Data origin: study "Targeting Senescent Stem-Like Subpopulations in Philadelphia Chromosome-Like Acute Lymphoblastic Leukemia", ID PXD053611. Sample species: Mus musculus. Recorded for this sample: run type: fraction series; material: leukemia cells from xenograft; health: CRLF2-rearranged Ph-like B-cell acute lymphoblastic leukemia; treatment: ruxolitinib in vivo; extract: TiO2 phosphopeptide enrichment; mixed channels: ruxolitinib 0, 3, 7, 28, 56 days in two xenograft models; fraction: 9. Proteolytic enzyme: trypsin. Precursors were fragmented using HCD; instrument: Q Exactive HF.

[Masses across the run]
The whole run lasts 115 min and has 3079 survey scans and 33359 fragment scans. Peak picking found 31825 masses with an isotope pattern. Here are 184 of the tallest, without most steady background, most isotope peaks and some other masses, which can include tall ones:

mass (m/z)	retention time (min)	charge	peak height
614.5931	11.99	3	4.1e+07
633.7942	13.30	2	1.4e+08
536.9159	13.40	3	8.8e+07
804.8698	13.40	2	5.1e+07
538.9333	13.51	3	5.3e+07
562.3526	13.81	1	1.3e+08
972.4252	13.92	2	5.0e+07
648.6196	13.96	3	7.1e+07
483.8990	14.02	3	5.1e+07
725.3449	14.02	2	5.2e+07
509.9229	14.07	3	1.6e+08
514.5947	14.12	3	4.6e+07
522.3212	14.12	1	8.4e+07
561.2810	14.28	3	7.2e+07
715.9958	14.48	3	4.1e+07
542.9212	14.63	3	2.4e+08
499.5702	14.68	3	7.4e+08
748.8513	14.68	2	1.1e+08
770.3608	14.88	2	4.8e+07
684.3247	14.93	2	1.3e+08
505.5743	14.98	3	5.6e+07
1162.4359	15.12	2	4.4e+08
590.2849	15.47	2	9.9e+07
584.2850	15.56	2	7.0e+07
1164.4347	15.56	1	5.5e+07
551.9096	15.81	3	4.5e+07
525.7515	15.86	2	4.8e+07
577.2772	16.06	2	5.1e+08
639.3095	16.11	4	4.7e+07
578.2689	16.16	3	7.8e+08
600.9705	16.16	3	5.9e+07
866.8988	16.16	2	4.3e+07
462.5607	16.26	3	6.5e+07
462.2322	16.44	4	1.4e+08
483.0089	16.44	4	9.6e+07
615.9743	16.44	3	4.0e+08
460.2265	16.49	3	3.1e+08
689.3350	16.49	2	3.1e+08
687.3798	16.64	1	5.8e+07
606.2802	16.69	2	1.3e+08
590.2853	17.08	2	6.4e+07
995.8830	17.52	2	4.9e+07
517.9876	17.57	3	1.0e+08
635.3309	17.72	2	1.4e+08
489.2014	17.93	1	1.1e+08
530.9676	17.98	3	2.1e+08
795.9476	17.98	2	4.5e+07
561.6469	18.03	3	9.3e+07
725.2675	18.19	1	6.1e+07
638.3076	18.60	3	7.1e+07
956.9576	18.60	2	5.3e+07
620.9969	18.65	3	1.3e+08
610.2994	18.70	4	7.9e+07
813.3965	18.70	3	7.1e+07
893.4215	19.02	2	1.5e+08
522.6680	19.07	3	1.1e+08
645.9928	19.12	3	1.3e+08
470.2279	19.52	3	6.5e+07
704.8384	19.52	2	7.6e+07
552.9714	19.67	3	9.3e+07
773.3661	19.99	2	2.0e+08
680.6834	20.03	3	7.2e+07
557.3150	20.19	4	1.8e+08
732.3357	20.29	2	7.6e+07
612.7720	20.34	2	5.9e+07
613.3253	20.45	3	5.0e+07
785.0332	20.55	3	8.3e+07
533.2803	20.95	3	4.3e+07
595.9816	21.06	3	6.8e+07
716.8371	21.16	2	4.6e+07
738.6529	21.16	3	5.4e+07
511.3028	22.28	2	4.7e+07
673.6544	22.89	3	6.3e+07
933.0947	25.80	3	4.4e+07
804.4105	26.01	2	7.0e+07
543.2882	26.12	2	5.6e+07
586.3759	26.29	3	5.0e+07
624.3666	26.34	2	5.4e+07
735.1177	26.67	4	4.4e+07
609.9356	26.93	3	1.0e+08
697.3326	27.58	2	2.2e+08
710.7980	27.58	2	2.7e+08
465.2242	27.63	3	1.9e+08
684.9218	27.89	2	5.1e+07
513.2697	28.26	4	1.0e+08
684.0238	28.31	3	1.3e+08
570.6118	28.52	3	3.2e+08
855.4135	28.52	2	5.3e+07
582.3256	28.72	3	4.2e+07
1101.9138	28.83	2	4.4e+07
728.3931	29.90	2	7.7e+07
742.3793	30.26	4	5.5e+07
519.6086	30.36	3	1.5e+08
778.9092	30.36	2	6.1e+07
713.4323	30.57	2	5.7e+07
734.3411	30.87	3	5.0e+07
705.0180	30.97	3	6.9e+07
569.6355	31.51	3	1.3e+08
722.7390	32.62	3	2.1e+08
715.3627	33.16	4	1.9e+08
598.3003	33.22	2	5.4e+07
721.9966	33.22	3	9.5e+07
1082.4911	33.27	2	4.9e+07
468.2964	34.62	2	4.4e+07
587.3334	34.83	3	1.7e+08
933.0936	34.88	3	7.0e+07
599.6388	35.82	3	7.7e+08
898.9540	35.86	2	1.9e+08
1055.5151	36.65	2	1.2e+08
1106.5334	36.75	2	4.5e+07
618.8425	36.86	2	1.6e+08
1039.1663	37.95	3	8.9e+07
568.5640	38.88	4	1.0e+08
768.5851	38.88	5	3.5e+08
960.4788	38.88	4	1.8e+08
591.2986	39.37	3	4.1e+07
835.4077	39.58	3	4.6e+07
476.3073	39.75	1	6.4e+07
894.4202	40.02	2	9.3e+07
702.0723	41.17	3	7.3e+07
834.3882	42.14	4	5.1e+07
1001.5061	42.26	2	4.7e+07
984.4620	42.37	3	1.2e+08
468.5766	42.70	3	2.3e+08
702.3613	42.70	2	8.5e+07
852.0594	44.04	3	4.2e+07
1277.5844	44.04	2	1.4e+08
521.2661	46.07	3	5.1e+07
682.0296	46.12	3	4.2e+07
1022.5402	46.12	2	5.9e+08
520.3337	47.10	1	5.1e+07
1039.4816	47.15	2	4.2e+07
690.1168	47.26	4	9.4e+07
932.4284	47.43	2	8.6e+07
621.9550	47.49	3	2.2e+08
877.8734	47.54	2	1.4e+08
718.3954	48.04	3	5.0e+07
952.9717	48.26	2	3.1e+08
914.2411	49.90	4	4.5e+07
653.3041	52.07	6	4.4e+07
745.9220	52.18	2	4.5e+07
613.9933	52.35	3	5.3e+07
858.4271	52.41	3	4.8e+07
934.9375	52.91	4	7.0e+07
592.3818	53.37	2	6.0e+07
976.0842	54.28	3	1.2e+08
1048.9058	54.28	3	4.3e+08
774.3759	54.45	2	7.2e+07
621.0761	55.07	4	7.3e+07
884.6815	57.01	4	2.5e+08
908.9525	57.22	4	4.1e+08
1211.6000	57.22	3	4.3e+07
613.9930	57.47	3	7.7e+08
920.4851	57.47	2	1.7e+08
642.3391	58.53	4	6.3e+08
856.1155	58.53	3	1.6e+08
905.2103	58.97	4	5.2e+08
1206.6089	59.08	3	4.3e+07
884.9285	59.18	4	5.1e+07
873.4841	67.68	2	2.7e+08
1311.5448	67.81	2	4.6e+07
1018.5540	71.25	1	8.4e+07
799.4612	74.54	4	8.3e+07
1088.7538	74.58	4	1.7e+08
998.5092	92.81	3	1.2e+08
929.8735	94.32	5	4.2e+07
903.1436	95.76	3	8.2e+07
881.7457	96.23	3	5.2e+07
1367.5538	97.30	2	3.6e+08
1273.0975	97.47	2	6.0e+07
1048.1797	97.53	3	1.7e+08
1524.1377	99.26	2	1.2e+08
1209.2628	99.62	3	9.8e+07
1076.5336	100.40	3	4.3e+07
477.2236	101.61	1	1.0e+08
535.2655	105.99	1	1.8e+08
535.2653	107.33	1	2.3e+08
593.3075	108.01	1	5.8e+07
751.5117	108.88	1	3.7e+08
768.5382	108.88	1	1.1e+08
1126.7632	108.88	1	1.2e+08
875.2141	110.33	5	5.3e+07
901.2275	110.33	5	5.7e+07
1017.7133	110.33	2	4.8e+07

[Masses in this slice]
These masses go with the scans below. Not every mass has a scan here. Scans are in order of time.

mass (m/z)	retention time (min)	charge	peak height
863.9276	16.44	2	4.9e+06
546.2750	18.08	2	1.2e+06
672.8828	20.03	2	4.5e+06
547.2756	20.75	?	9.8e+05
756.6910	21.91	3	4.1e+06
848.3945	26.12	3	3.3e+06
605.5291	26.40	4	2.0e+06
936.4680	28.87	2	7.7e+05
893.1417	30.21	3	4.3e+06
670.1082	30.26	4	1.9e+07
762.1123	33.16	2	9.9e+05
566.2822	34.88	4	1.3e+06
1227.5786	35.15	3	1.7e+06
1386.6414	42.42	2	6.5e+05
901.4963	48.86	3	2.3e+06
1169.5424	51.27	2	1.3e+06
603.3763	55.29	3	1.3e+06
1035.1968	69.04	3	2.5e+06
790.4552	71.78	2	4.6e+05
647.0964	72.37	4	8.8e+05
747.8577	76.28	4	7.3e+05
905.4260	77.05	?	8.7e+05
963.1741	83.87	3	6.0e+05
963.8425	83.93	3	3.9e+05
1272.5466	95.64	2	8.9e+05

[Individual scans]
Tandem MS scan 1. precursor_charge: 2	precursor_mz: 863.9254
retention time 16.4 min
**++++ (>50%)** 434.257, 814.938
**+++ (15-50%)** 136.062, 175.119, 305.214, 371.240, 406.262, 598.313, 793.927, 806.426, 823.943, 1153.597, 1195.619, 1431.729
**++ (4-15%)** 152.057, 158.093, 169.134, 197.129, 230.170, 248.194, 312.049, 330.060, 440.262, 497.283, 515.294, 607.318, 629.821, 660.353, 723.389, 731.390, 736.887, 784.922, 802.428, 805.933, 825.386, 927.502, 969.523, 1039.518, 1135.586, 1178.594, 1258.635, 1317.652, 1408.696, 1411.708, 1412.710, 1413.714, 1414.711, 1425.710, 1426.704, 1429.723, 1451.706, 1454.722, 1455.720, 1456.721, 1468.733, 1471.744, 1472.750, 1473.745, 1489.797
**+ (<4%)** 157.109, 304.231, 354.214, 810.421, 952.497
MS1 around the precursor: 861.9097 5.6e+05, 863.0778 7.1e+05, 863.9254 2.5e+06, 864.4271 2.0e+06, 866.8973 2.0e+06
Assignment: (+304.21)-EPEAASSRGS(+79.97)PVR (0.80); or (+304.21)-EPEAAS(+79.97)SRGSPVR (0.10); or (+304.21)-EPEAASS(+79.97)RGSPVR (0.05)
The doubt is over which residue is modified.
Interpreted peaks under the best match:
y1: 175.119
y3: 371.240
b1: 434.257
b3: 660.353
b4: 731.390
b5: 802.428
y1-H2O: 157.109
y1-NH3: 158.093
y3-NH3: 354.214
y4-H3PO4: 440.262
y5-H3PO4: 497.283
y10-H3PO4: 969.523
y12-H3PO4: 1195.619
y12-H3PO4++: 598.313
b10-H3PO4: 1258.635
b10-H3PO4++: 629.821
a1: 406.262
p-H3PO4++: 814.938
internal PV-CO: 169.134
internal PV: 197.129
tag ion: 305.214

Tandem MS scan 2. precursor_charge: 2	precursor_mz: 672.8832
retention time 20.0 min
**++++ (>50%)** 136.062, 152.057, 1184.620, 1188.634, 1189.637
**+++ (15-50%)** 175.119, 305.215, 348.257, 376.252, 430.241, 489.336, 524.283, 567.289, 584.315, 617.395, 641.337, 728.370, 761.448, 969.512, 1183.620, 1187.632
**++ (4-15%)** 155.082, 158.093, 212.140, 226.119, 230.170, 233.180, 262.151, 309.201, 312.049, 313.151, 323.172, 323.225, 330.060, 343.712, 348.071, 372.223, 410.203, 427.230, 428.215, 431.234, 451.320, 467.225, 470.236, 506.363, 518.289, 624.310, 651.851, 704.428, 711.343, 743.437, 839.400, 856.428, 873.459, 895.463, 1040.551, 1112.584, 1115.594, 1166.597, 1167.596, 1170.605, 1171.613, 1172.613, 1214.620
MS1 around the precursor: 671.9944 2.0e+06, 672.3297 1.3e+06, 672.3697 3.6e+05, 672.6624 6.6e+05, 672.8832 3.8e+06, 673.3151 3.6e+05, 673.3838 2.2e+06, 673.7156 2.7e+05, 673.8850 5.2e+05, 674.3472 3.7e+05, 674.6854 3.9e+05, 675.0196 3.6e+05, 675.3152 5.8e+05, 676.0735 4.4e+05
Assignment: (+304.21)-ALQSGPPQSR (0.99)
Interpreted peaks:
y1: 175.119
y2: 262.151
y5: 584.315
y6: 641.337
y7: 728.370
y8: 856.428
y9: 969.512
b1: 376.252
b2: 489.336
b3: 617.395
b4: 704.428
b5: 761.448
y1-NH3: 158.093
y4-NH3: 470.236
y5-NH3: 567.289
y6-NH3: 624.310
y7-NH3: 711.343
y8-NH3: 839.400
b5-H2O: 743.437
a1: 348.257
internal PQS: 313.151
internal PPQ: 323.172
internal PPQS: 410.203
tag ion: 305.215

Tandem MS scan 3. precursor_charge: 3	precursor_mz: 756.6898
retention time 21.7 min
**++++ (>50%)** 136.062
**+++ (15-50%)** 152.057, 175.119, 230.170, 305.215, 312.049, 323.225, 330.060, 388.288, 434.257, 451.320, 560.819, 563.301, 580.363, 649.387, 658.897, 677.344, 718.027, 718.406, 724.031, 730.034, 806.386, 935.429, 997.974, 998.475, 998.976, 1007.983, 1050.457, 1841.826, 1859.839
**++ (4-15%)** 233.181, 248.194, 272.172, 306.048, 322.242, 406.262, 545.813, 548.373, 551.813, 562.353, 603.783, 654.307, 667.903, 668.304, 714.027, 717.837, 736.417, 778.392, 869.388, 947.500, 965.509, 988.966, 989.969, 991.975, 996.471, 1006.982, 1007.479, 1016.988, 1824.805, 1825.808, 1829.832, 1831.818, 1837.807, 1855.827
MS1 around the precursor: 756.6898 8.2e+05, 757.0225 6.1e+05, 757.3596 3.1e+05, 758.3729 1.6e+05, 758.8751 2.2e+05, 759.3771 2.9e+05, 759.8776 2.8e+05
Assignment: (+304.21)-EENEEDREVSS(+79.97)EK(+304.21) (0.90); or (+304.21)-EENEEDREVS(+79.97)SEK(+304.21) (0.05)
The doubt is over which residue is modified.
Interpreted peaks under the best match:
y1: 451.320
y2: 580.363
b1: 434.257
b2: 563.301
b3: 677.344
b4: 806.386
b5: 935.429
b6: 1050.457
b7++: 603.783
b8++: 668.304
b9++: 717.837
y2-H2O: 562.353
y3-H3PO4: 649.387
y4-H3PO4: 736.417
y7-H3PO4++: 560.819
a1: 406.262
a4: 778.392
p-H3PO4+++: 724.031
tag ion: 305.215

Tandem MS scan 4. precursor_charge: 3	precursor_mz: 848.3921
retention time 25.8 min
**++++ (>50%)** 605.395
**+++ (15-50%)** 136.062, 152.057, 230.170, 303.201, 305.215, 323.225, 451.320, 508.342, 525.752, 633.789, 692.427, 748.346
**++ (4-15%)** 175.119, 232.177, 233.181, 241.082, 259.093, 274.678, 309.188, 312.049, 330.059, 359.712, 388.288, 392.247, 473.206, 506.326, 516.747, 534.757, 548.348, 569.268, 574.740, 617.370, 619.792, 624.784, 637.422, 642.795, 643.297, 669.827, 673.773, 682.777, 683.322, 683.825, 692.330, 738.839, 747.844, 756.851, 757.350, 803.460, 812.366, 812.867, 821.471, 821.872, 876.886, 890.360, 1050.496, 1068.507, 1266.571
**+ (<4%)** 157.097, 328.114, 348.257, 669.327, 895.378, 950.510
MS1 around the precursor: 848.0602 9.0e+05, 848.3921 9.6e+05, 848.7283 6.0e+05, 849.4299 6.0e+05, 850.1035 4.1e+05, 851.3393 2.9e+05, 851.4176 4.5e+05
Assignment: [+304.2071]-SRS[+79.9663]TC[+58.0055]GDSEVEEESPGK[+304.2071] (0.85)
Interpreted peaks:
y1: 451.320
y2: 508.342
y3: 605.395
y3++: 303.201
y4: 692.427
y5: 821.471
y6: 950.510
b1: 392.247
b2: 548.348
b2++: 274.678
y5-H2O: 803.460
b3-H3PO4: 617.370
b3-H3PO4++: 309.188
b4-H3PO4++: 359.712
internal EE-H2O: 241.082
internal EE: 259.093
tag ion: 305.215

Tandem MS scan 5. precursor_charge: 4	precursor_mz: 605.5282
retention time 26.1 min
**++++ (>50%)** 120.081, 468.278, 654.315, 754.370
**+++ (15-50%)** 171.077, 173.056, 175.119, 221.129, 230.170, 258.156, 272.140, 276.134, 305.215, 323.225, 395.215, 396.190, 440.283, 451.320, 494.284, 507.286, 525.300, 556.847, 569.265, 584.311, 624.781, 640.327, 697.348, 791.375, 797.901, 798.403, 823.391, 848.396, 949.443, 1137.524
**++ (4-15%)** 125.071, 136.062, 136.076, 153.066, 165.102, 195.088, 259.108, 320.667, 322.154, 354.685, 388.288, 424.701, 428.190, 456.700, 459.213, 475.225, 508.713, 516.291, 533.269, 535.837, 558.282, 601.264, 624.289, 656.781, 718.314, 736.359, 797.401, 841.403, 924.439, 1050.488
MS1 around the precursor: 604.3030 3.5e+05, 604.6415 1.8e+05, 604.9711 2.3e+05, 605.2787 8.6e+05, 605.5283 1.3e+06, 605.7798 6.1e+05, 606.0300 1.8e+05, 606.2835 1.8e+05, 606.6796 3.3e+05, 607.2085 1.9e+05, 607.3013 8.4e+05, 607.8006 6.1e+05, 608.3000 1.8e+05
Assignment: [+304.2071]-YGDGGSTFQSTTGHC[+58.0055]VHM[+15.9949]R (0.90)
Interpreted peaks:
y1: 175.119
y2: 322.154
y3: 459.213
y4: 558.282
b1: 468.278
b2: 525.300
b3: 640.327
b4: 697.348
b5: 754.370
b6: 841.403
y2-CH4SO: 258.156
y2-NH3++: 153.066
y3-CH4SO: 395.215
y4-CH4SO: 494.284
y11-H2O++: 656.781
b2-H2O: 507.286
b5-H2O: 736.359
b6-H2O: 823.391
b7-H2O: 924.439
a1: 440.283
p-NH3++++: 601.264
internal GD: 173.056
internal GH: 195.088
internal FQ: 276.134
F immonium: 120.081
Y immonium: 136.076
tag ion: 305.215

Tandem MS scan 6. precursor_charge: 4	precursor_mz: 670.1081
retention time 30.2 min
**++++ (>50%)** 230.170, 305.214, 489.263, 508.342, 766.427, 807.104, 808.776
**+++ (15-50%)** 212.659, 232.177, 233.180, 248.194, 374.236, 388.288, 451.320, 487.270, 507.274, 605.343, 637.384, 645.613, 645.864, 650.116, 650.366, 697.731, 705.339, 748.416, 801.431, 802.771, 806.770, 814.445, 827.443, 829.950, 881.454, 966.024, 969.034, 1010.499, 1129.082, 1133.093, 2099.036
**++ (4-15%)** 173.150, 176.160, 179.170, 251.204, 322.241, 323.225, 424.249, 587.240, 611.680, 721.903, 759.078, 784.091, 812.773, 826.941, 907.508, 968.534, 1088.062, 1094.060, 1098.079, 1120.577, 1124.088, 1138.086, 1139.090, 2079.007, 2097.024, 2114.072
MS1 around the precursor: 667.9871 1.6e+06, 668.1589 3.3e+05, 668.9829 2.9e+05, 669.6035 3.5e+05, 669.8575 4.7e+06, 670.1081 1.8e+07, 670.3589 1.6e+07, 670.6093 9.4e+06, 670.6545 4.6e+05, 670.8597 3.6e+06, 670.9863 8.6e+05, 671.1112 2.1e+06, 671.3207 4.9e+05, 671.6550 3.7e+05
Assignment: (+304.21)-S(+79.97)DSEK(+304.21)K(+304.21)EDEEGK(+304.21) (0.90); or (+304.21)-SDS(+79.97)EK(+304.21)K(+304.21)EDEEGK(+304.21) (0.10)
The doubt is over which residue is modified.
Interpreted peaks under the best match:
y1: 451.320
y2: 508.342
y3: 637.384
y4: 766.427
y5: 881.454
y6: 1010.499
y7++: 721.903
y10+++: 697.731
b2: 587.240
y4-H2O: 748.416
b2-H3PO4: 489.263
b4-H3PO4: 705.339
b8-H3PO4++: 907.508
p-H3PO4++++: 645.613
tag ion: 305.214
p-H3PO4++++ iso1: 645.864

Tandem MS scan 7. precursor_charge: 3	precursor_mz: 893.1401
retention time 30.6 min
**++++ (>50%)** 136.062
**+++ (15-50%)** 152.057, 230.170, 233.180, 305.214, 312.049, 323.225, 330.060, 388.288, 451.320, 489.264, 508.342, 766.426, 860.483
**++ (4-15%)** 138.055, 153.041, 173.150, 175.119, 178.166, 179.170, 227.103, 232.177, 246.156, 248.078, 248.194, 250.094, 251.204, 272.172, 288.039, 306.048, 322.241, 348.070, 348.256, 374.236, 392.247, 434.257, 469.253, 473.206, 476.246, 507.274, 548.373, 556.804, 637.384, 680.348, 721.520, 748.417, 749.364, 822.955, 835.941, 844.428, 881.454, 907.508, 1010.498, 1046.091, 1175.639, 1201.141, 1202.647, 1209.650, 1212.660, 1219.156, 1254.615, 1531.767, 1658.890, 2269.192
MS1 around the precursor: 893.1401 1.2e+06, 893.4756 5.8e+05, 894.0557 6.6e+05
The same neutral mass as scan 6, at another charge and at about the same time. A modification may sit on another residue here, which would move the fragments between the two sites. The peaks in common include that scan's y1, y2, y3, y4, y5 and y6.
Assignment: (+304.21)-SDS(+79.97)EK(+304.21)K(+304.21)EDEEGK(+304.21) (0.80); or (+304.21)-S(+79.97)DSEK(+304.21)K(+304.21)EDEEGK(+304.21) (0.20)
The doubt is over which residue is modified.
Interpreted peaks under the best match:
y1: 451.320
y2: 508.342
y3: 637.384
y4: 766.426
y5: 881.454
y6: 1010.498
b1: 392.247
b2: 507.274
y4-H2O: 748.417
b2-H2O: 489.264
b8-H3PO4++: 907.508
p-H3PO4+++: 860.483
tag ion: 305.214

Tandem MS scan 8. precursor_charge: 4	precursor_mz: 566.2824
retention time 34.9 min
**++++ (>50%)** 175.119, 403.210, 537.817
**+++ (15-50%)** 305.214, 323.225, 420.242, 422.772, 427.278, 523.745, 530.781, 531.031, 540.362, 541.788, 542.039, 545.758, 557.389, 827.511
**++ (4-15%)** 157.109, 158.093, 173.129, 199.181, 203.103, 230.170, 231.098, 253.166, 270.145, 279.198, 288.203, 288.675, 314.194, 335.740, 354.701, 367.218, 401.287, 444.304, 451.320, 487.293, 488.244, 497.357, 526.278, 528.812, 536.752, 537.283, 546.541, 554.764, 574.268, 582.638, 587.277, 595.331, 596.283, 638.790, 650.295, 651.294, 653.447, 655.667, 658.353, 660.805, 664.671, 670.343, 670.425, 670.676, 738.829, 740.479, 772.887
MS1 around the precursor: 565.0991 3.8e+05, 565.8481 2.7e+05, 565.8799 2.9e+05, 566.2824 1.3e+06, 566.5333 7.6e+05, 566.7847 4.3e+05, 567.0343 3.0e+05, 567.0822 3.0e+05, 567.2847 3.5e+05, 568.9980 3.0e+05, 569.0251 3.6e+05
Assignment: (+304.21)-DRGGDTS(+79.97)DTESSIIIRR (0.60); or (+304.21)-DRGGDT(+79.97)SDTESSIIIRR (0.40)
The doubt is over which residue is modified.
Interpreted peaks under the best match:
y1: 175.119
y3: 444.304
y4: 557.389
y4++: 279.198
y5++: 335.740
y7++: 422.772
y8++: 487.293
y9++: 537.817
y10++: 595.331
b1: 420.242
b2++: 288.675
b5++: 403.210
y1-H2O: 157.109
y1-NH3: 158.093
y2-NH3: 314.194
y3-NH3: 427.278
y4-NH3: 540.362
y5-NH3: 653.447
y6-NH3: 740.479
y7-NH3: 827.511
y9-H2O++: 528.812
b7-H3PO4++: 488.244
b8-H3PO4++: 545.758
b9-H3PO4++: 596.283
b10-H3PO4++: 660.805
p-H3PO4++++: 541.788
internal TE-CO: 203.103
internal TE: 231.098
tag ion: 305.214
p-H3PO4++++ iso1: 542.039

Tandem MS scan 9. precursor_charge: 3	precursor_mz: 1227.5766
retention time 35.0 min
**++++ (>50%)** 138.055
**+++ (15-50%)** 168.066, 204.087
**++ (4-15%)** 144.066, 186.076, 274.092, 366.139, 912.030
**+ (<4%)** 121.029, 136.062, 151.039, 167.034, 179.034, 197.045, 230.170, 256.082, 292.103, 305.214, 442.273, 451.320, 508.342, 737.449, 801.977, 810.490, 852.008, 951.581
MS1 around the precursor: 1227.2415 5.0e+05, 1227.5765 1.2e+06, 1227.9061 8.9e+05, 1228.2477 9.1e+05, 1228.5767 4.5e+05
Assignment: (+304.21)-HNLTITQGK(+304.21) with an N-glycan of about 2061 Da, composition not settled (0.90)
Interpreted peaks:
y1: 451.320
y2: 508.342
y4: 737.449
y6: 951.581
b1: 442.273
oxonium HexNAc fragment: 138.055
oxonium HexNAc fragment: 144.066
oxonium HexNAc-2H2O: 168.066
oxonium HexNAc-H2O: 186.076
oxonium HexNAc: 204.087
oxonium HexHexNAc: 366.139
Y0++: 810.490
Y1++: 912.030
tag ion: 305.214

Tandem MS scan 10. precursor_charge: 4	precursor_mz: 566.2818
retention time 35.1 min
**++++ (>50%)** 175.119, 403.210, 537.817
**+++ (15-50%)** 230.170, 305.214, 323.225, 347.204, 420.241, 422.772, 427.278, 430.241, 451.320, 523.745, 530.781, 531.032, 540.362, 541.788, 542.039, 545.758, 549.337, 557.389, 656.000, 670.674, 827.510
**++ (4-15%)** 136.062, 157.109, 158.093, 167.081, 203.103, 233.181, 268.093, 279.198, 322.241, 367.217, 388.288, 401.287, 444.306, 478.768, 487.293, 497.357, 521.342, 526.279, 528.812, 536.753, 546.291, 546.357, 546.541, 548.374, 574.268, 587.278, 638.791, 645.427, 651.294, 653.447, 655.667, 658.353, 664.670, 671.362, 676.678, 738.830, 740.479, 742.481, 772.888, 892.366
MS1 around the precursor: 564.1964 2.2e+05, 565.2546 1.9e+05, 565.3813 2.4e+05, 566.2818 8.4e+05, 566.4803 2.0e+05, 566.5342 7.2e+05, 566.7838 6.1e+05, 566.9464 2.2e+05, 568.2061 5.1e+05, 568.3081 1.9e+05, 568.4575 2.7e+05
Assignment: (+304.21)-DRGGDT(+79.97)SDTESSIIIRR (0.55); or (+304.21)-DRGGDTS(+79.97)DTESSIIIRR (0.45)
The doubt is over which residue is modified.
Interpreted peaks under the best match:
y1: 175.119
y3: 444.306
y4: 557.389
y4++: 279.198
y7++: 422.772
y8++: 487.293
y9++: 537.817
b1: 420.241
b5++: 403.210
y1-H2O: 157.109
y1-NH3: 158.093
y3-NH3: 427.278
y4-NH3: 540.362
y5-NH3: 653.447
y6-NH3: 740.479
y7-NH3: 827.510
y9-H2O++: 528.812
b8-H3PO4++: 545.758
p-H3PO4++++: 541.788
tag ion: 305.214
p-H3PO4++++ iso1: 542.039

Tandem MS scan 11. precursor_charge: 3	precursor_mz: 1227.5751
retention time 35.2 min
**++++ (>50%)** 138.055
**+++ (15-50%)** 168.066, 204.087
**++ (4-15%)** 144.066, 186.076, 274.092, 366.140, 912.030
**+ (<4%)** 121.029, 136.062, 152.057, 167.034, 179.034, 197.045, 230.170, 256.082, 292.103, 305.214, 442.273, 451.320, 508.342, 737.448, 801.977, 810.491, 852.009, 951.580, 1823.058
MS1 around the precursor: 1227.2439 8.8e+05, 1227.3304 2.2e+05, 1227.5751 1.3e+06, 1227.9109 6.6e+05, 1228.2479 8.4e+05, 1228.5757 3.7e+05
Assignment: (+304.21)-HNLTITQGK(+304.21) plus an N-glycan near 2061 Da; its composition is open (0.90)
Interpreted peaks:
y1: 451.320
y2: 508.342
y4: 737.448
y6: 951.580
b1: 442.273
oxonium HexNAc fragment: 138.055
oxonium HexNAc fragment: 144.066
oxonium HexNAc-2H2O: 168.066
oxonium HexNAc-H2O: 186.076
oxonium HexNAc: 204.087
oxonium HexHexNAc: 366.140
Y0++: 810.491
Y1++: 912.030
Y1: 1823.058
tag ion: 305.214

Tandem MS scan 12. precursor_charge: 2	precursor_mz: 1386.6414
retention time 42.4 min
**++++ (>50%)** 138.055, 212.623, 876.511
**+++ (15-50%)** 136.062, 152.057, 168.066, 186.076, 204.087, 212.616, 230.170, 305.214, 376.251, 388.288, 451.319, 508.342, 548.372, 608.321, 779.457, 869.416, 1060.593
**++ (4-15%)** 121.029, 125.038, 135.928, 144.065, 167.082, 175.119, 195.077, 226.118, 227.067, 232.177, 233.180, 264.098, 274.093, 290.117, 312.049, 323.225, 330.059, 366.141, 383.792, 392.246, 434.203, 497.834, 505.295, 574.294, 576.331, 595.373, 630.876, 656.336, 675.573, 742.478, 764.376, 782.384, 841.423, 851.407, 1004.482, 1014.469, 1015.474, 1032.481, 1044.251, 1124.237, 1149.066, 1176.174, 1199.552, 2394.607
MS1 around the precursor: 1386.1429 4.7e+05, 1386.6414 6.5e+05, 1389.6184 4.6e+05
Assignment: [+304.2071]-STDSSSYPSPC[+58.0055]AS[+79.9663]PSPPSSGK[+304.2071] (0.65); or [+304.2071]-STDSSSYPS[+79.9663]PC[+58.0055]ASPSPPSSGK[+304.2071] (0.25)
The doubt is over which residue is modified.
Interpreted peaks under the best match:
y1: 451.319
y2: 508.342
y3: 595.373
y5: 779.457
y6: 876.511
y8: 1060.593
b1: 392.246
b3: 608.321
b5: 782.384
b6: 869.416
b7: 1032.481
b5-H2O: 764.376
b6-H2O: 851.407
b7-H2O: 1014.469
a6: 841.423
a7: 1004.482
tag ion: 305.214
b7-H2O iso1: 1015.474

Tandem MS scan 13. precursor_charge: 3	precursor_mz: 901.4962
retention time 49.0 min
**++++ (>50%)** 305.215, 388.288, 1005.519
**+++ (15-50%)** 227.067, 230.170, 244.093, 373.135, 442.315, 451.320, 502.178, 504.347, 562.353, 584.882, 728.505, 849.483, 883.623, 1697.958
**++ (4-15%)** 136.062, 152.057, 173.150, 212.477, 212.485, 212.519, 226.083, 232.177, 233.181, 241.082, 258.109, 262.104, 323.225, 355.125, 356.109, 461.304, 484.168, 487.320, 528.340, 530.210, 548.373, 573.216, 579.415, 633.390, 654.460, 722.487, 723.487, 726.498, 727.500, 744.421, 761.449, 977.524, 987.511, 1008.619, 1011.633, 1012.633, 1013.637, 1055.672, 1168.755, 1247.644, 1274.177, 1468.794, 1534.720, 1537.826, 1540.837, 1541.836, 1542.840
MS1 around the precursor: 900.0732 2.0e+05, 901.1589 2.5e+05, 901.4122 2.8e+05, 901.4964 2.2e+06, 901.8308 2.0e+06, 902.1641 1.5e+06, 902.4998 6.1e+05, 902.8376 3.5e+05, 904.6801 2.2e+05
Assignment: (+42.01)-SDQEAK(+304.21)PSTEDLGDK(+304.21)K(+304.21) (0.99)
Interpreted peaks:
y1: 451.320
y2: 883.623
y2++: 442.315
y4: 1055.672
y4++: 528.340
y5: 1168.755
y5++: 584.882
y10: 1697.958
y10++: 849.483
b3: 373.135
b4: 502.178
b5: 573.216
b6: 1005.519
b11: 1534.720
y6-H2O++: 633.390
b2-H2O: 227.067
b3-H2O: 355.125
b3-NH3: 356.109
b4-H2O: 484.168
b6-H2O: 987.511
a6: 977.524
internal PSTED: 530.210
internal QEAK(+304.21): 761.449
tag ion: 305.215

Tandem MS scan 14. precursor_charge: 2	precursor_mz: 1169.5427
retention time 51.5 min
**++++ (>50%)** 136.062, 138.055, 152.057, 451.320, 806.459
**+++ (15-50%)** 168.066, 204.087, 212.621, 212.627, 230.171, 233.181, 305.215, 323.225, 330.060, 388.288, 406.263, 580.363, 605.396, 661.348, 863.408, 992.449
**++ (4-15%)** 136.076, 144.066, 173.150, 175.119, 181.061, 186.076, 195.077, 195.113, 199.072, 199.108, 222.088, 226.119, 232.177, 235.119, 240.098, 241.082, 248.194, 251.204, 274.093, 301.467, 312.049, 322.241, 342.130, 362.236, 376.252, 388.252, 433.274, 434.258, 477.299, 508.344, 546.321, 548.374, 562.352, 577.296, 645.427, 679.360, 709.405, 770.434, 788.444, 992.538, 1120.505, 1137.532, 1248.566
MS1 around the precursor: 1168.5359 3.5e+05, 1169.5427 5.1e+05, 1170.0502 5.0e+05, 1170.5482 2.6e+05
Assignment: (+304.21)-TASDS(+79.97)DEQQWPEEK(+304.21) (0.70); or (+304.21)-TAS(+79.97)DSDEQQWPEEK(+304.21) (0.30)
The doubt is over which residue is modified.
Interpreted peaks under the best match:
y1: 451.320
y2: 580.363
y3: 709.405
y4: 806.459
y5: 992.538
b1: 406.263
b2: 477.299
b4: 679.360
y2-H2O: 562.352
y4-H2O: 788.444
b3-H2O: 546.321
b4-H2O: 661.348
b6-H3PO4: 863.408
b7-H3PO4: 992.449
b8-H3PO4: 1120.505
b9-H3PO4: 1248.566
tag ion: 305.215

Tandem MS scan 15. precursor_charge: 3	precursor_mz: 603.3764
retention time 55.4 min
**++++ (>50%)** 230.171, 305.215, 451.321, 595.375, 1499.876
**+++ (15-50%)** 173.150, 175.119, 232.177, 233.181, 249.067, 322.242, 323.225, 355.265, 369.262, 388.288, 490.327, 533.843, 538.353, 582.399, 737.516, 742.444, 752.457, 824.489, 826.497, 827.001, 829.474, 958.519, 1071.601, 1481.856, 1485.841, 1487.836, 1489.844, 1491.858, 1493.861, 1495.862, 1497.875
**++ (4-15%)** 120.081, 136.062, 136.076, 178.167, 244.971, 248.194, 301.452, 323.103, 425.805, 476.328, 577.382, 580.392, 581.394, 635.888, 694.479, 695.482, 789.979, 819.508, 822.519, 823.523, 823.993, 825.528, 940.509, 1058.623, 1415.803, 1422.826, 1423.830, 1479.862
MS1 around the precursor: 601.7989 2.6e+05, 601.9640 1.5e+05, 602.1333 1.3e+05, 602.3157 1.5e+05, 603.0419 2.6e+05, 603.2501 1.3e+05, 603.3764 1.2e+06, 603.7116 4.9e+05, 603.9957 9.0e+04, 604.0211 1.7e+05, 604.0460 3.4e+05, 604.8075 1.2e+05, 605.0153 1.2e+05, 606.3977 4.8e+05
Assignment: (+304.21)-K(+304.21)IESFGSK(+304.21) (0.99)
Interpreted peaks:
y1: 451.321
y2: 538.353
y3: 595.375
y4: 742.444
y5: 829.474
y6: 958.519
y7: 1071.601
b1: 737.516
b1++: 369.262
b2++: 425.805
b3++: 490.327
b4++: 533.843
b6++: 635.888
y6-H2O: 940.509
F immonium: 120.081
tag ion: 305.215

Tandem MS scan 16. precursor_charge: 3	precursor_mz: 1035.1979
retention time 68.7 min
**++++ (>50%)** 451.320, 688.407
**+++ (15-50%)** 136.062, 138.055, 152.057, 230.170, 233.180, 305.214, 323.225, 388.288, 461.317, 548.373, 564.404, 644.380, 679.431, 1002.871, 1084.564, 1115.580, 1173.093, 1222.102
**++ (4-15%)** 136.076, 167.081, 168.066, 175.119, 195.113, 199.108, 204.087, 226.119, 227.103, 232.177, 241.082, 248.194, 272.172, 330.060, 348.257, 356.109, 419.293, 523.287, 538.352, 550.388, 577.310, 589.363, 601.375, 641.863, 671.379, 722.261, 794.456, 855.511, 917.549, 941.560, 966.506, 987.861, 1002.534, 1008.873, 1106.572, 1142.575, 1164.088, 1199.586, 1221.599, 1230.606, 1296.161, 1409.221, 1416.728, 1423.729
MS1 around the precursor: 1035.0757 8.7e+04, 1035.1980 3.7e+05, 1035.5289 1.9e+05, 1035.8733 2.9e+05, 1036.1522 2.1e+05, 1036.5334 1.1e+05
Assignment: (+304.21)-RGTSPRPPEGGLGYS(+79.97)QLGDDDLK(+304.21) (0.80); or (+304.21)-RGTS(+79.97)PRPPEGGLGYSQLGDDDLK(+304.21) (0.10)
The doubt is over which residue is modified.
Interpreted peaks under the best match:
y1: 451.320
y2: 564.404
y3: 679.431
y4: 794.456
y6: 966.506
y19++: 1199.586
b1: 461.317
b9++: 641.863
b3-H2O: 601.375
b4-H2O: 688.407
b6-H2O: 941.560
b19-H3PO4++: 1106.572
b20-H3PO4++: 1164.088
b21-H3PO4++: 1221.599
p-H3PO4+++: 1002.534
internal PRPPE: 577.310
Y immonium: 136.076
tag ion: 305.214
p-H3PO4+++ iso1: 1002.871
b21-H3PO4++ iso1: 1222.102

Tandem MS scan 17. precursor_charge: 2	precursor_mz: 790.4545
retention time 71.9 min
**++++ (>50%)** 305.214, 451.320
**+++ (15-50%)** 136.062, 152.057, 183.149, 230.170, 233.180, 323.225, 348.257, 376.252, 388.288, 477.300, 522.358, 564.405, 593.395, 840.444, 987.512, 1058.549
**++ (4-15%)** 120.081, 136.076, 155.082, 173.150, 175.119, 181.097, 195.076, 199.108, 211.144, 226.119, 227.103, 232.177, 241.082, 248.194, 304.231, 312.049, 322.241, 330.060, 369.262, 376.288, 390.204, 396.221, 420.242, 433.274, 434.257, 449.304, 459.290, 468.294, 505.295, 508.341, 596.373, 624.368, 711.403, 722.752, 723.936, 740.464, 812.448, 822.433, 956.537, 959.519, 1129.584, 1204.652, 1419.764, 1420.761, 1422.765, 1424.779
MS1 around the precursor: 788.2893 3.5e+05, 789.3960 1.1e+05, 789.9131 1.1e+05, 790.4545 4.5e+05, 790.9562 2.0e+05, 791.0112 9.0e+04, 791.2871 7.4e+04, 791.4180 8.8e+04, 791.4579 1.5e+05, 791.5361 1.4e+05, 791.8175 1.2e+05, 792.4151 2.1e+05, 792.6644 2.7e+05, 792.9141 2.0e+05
Assignment: (+304.21)-ATFSEFAAK(+304.21) (0.99)
Interpreted peaks:
y1: 451.320
y2: 522.358
y3: 593.395
y4: 740.464
y6: 956.537
y8: 1204.652
b1: 376.252
b2: 477.300
b3: 624.368
b4: 711.403
b5: 840.444
b6: 987.512
b7: 1058.549
b8: 1129.584
b2-H2O: 459.290
b5-H2O: 822.433
a1: 348.257
a2: 449.304
a3: 596.373
a5: 812.448
a6: 959.519
F immonium: 120.081
tag ion: 305.214

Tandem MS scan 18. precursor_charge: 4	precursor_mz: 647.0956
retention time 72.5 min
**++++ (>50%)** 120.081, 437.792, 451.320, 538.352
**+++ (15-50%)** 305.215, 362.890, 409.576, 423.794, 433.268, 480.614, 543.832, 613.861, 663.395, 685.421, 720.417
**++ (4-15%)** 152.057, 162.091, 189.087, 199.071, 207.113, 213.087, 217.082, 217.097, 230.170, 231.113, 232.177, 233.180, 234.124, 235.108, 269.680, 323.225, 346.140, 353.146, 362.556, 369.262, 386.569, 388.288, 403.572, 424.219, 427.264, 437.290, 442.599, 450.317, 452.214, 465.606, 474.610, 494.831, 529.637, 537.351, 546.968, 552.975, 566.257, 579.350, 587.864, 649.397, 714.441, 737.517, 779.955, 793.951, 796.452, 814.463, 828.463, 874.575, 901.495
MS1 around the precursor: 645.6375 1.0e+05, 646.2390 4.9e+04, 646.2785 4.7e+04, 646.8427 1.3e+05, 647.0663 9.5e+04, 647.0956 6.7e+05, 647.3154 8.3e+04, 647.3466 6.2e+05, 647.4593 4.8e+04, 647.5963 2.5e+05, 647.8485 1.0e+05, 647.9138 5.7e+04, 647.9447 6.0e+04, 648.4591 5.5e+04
Assignment: (+304.21)-K(+304.21)HPDAS(+79.97)VNFSEFSK(+304.21) (0.99)
Interpreted peaks:
y1: 451.320
y2: 538.352
y2++: 269.680
y3: 685.421
y4: 814.463
y5: 901.495
b1: 737.517
b1++: 369.262
b2: 874.575
b2++: 437.792
b4++: 543.832
b4+++: 362.890
b5++: 579.350
b5+++: 386.569
y4-H2O: 796.452
b6-H3PO4++: 613.861
b7-H3PO4++: 663.395
b8-H3PO4++: 720.417
b9-H3PO4++: 793.951
internal SE-CO: 189.087
internal SE-H2O: 199.071
internal FS-CO: 207.113
internal PD: 213.087
internal SE: 217.082
internal FS-H2O: 217.097
internal FS: 235.108
F immonium: 120.081
tag ion: 305.215

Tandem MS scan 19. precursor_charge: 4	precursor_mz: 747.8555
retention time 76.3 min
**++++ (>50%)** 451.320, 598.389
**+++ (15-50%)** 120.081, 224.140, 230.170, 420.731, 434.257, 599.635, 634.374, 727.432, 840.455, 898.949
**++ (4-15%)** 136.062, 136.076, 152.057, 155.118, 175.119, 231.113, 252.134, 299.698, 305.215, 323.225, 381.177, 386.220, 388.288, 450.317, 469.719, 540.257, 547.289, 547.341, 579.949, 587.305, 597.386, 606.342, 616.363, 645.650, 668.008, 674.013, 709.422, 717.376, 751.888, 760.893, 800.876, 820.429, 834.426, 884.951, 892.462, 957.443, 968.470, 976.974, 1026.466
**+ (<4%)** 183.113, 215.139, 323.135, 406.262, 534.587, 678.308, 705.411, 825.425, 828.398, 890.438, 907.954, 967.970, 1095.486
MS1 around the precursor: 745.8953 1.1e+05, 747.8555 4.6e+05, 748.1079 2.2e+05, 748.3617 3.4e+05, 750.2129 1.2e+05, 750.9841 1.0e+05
Assignment: (+304.21)-ELSHS(+79.97)PPRENSFESS(+79.97)LEFK(+304.21) (0.50); or (+304.21)-ELSHS(+79.97)PPRENSFES(+79.97)SLEFK(+304.21) (0.45)
The doubt is over which residue is modified.
Interpreted peaks under the best match:
y1: 451.320
y2: 598.389
y2++: 299.698
y3: 727.432
b1: 434.257
b2: 547.341
b3: 634.374
b4++: 386.220
b5++: 469.719
b11+++: 540.257
y3-H2O: 709.422
y13-H2O++: 968.470
b3-H2O: 616.363
b5-H3PO4: 840.455
b5-H3PO4++: 420.731
b10-H3PO4++: 717.376
b11-H3PO4++: 760.893
b11-H2O++: 800.876
b12-H3PO4++: 834.426
b13-H3PO4++: 898.949
a1: 406.262
F immonium: 120.081
tag ion: 305.215

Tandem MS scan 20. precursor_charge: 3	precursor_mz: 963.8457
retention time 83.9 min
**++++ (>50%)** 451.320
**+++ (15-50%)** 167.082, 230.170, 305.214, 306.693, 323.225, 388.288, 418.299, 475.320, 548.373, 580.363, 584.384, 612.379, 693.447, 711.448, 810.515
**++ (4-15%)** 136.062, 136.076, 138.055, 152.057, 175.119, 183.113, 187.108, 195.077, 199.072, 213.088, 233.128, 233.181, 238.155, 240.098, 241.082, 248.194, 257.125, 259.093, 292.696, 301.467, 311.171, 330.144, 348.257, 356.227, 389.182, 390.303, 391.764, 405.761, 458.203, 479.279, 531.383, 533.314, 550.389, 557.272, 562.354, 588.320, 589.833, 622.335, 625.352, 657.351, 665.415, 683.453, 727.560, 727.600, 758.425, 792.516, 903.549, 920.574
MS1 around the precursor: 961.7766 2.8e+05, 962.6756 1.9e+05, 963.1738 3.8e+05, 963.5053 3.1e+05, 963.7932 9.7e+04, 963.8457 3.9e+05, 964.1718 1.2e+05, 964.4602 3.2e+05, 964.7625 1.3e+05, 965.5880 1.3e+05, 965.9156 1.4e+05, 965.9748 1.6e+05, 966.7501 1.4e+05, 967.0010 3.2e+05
Assignment: (+304.21)-LGHVVM(+15.99)GNNAVS(+79.97)PYQQVIEK(+304.21) picked at isotope +2 (0.85); or (+304.21)-LGHVVM(+15.99)GNNAVSPY(+79.97)QQVIEK(+304.21) picked at isotope +2 (0.10)
The doubt is over which residue is modified.
Interpreted peaks under the best match:
y1: 451.320
y2: 580.363
y3: 693.447
y4: 792.516
y5: 920.574
b1: 418.299
b2: 475.320
b3: 612.379
b3++: 306.693
b4: 711.448
b4++: 356.227
b5: 810.515
b5++: 405.761
b6++: 479.279
b10++: 657.351
y2-H2O: 562.354
y5-NH3: 903.549
a1: 390.303
a3: 584.384
a4: 683.453
internal QQ: 257.125
internal PYQ: 389.182
Y immonium: 136.076
tag ion: 305.214

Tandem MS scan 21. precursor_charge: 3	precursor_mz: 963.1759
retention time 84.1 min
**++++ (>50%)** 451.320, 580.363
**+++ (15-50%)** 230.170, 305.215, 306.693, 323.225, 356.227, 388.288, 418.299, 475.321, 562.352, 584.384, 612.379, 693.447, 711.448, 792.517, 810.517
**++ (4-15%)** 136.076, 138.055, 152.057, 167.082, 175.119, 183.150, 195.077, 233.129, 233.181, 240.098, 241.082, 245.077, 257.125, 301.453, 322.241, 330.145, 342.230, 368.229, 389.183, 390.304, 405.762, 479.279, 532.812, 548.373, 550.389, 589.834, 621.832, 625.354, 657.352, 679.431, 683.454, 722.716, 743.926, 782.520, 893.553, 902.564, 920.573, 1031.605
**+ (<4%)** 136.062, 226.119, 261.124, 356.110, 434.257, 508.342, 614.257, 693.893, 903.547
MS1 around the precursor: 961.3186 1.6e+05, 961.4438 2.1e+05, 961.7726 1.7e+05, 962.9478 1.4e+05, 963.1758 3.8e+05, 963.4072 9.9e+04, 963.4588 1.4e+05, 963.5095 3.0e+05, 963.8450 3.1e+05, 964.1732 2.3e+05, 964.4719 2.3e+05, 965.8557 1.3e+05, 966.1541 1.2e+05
Assignment: (+304.21)-LGHVVM(+15.99)GNNAVS(+79.97)PYQQVIEK(+304.21) (0.90); or (+304.21)-LGHVVM(+15.99)GNNAVSPY(+79.97)QQVIEK(+304.21) (0.05)
The doubt is over which residue is modified.
Interpreted peaks under the best match:
y1: 451.320
y2: 580.363
y3: 693.447
y4: 792.517
y5: 920.573
b1: 418.299
b2: 475.321
b3: 612.379
b3++: 306.693
b4: 711.448
b4++: 356.227
b5: 810.517
b5++: 405.762
b6++: 479.279
b9++: 621.832
b10++: 657.352
y2-H2O: 562.352
y5-H2O: 902.564
y5-NH3: 903.547
y6-NH3: 1031.605
b6-CH4SO: 893.553
a1: 390.304
a3: 584.384
a4: 683.454
a5: 782.520
internal PY-CO: 233.129
internal QQ: 257.125
internal PY: 261.124
internal PYQ: 389.183
Y immonium: 136.076
tag ion: 305.215

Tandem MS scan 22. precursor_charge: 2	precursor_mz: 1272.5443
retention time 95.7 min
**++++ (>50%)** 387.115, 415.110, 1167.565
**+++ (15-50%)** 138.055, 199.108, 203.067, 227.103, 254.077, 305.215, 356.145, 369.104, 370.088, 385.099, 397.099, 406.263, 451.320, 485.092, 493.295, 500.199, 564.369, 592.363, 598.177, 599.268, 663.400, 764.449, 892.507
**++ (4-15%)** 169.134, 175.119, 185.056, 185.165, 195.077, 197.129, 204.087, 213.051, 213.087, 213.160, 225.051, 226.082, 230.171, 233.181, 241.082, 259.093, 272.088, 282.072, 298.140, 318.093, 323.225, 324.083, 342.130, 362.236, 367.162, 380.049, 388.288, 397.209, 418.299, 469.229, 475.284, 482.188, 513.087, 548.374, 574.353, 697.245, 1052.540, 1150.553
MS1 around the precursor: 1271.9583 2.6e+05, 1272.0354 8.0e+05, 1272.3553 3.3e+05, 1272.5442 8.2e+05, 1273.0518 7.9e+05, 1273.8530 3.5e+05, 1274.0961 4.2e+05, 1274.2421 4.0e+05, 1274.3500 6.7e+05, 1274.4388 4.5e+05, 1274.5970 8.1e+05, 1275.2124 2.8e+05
Assignment: [+304.2071]-TSVATQC[+58.0055]DPEEIIVLS[+79.9663]DS[+79.9663]D (0.90)
Interpreted peaks:
b1: 406.263
b2: 493.295
b3: 592.363
b4: 663.400
b5: 764.449
b6: 892.507
y2-H3PO4: 203.067
y3-H3PO4: 318.093
y4-H3PO4: 485.092
y5-H3PO4: 598.177
y6-H3PO4: 697.245
b2-H2O: 475.284
b3-H2O: 574.353
a3: 564.369
internal DPE: 342.130
internal PEE: 356.145
internal PEEI: 469.229
tag ion: 305.215

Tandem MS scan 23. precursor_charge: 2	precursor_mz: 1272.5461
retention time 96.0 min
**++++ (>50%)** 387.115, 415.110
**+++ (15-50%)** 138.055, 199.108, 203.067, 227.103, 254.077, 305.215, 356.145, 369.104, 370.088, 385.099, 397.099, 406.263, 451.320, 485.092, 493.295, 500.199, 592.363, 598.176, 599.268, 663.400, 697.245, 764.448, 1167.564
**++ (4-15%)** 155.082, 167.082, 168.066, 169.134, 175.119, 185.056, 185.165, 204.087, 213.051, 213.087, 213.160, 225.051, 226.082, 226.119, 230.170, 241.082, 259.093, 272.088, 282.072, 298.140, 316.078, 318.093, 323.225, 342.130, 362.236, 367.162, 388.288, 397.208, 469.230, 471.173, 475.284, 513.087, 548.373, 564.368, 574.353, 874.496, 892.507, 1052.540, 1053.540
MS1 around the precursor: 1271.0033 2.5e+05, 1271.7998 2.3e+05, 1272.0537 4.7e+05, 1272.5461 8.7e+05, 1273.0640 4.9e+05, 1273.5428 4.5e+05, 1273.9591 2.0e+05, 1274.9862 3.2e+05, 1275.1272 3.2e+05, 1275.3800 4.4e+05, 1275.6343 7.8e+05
Same precursor as scan 22 and at about the same time. The peaks in common include that scan's b1, b2, b3, b4, b5 and b6.
Assignment: [+304.2071]-TSVATQC[+58.0055]DPEEIIVLS[+79.9663]DS[+79.9663]D (0.90)
Interpreted peaks:
b1: 406.263
b2: 493.295
b3: 592.363
b4: 663.400
b5: 764.448
b6: 892.507
y2-H3PO4: 203.067
y3-H3PO4: 318.093
y4-H3PO4: 485.092
y5-H3PO4: 598.176
y6-H3PO4: 697.245
b2-H2O: 475.284
b3-H2O: 574.353
b6-H2O: 874.496
a3: 564.368
internal DPE: 342.130
internal PEE: 356.145
internal PEEI: 469.230
internal DPEE: 471.173
tag ion: 305.215

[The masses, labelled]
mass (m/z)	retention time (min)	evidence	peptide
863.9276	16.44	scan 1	(+304.21)-EPEAASSRGS(+79.97)PVR (site uncertain)
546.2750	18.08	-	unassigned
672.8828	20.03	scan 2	(+304.21)-ALQSGPPQSR
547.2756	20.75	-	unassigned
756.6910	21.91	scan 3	(+304.21)-EENEEDREVSS(+79.97)EK(+304.21) (site uncertain)
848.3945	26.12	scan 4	[+304.2071]-SRS[+79.9663]TC[+58.0055]GDSEVEEESPGK[+304.2071]
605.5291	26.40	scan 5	[+304.2071]-YGDGGSTFQSTTGHC[+58.0055]VHM[+15.9949]R
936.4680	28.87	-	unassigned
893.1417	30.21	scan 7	(+304.21)-SDS(+79.97)EK(+304.21)K(+304.21)EDEEGK(+304.21) (site uncertain)
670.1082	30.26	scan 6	(+304.21)-S(+79.97)DSEK(+304.21)K(+304.21)EDEEGK(+304.21) (site uncertain)
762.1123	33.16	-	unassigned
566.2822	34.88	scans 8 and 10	(+304.21)-DRGGDTS(+79.97)DTESSIIIRR (site uncertain)
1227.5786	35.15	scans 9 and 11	(+304.21)-HNLTITQGK(+304.21) plus an N-glycan near 2061 Da; its composition is open
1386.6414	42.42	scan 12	[+304.2071]-STDSSSYPSPC[+58.0055]AS[+79.9663]PSPPSSGK[+304.2071] (site uncertain)
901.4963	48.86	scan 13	(+42.01)-SDQEAK(+304.21)PSTEDLGDK(+304.21)K(+304.21)
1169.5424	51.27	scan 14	(+304.21)-TASDS(+79.97)DEQQWPEEK(+304.21) (site uncertain)
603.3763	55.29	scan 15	(+304.21)-K(+304.21)IESFGSK(+304.21)
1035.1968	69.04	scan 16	(+304.21)-RGTSPRPPEGGLGYS(+79.97)QLGDDDLK(+304.21) (site uncertain)
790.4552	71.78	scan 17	(+304.21)-ATFSEFAAK(+304.21)
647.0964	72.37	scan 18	(+304.21)-K(+304.21)HPDAS(+79.97)VNFSEFSK(+304.21)
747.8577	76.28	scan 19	(+304.21)-ELSHS(+79.97)PPRENSFESS(+79.97)LEFK(+304.21) (site uncertain)
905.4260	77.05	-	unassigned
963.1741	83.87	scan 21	(+304.21)-LGHVVM(+15.99)GNNAVS(+79.97)PYQQVIEK(+304.21) (site uncertain)
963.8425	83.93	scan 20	(+304.21)-LGHVVM(+15.99)GNNAVS(+79.97)PYQQVIEK(+304.21) picked at isotope +2 (site uncertain)
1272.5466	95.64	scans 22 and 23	[+304.2071]-TSVATQC[+58.0055]DPEEIIVLS[+79.9663]DS[+79.9663]D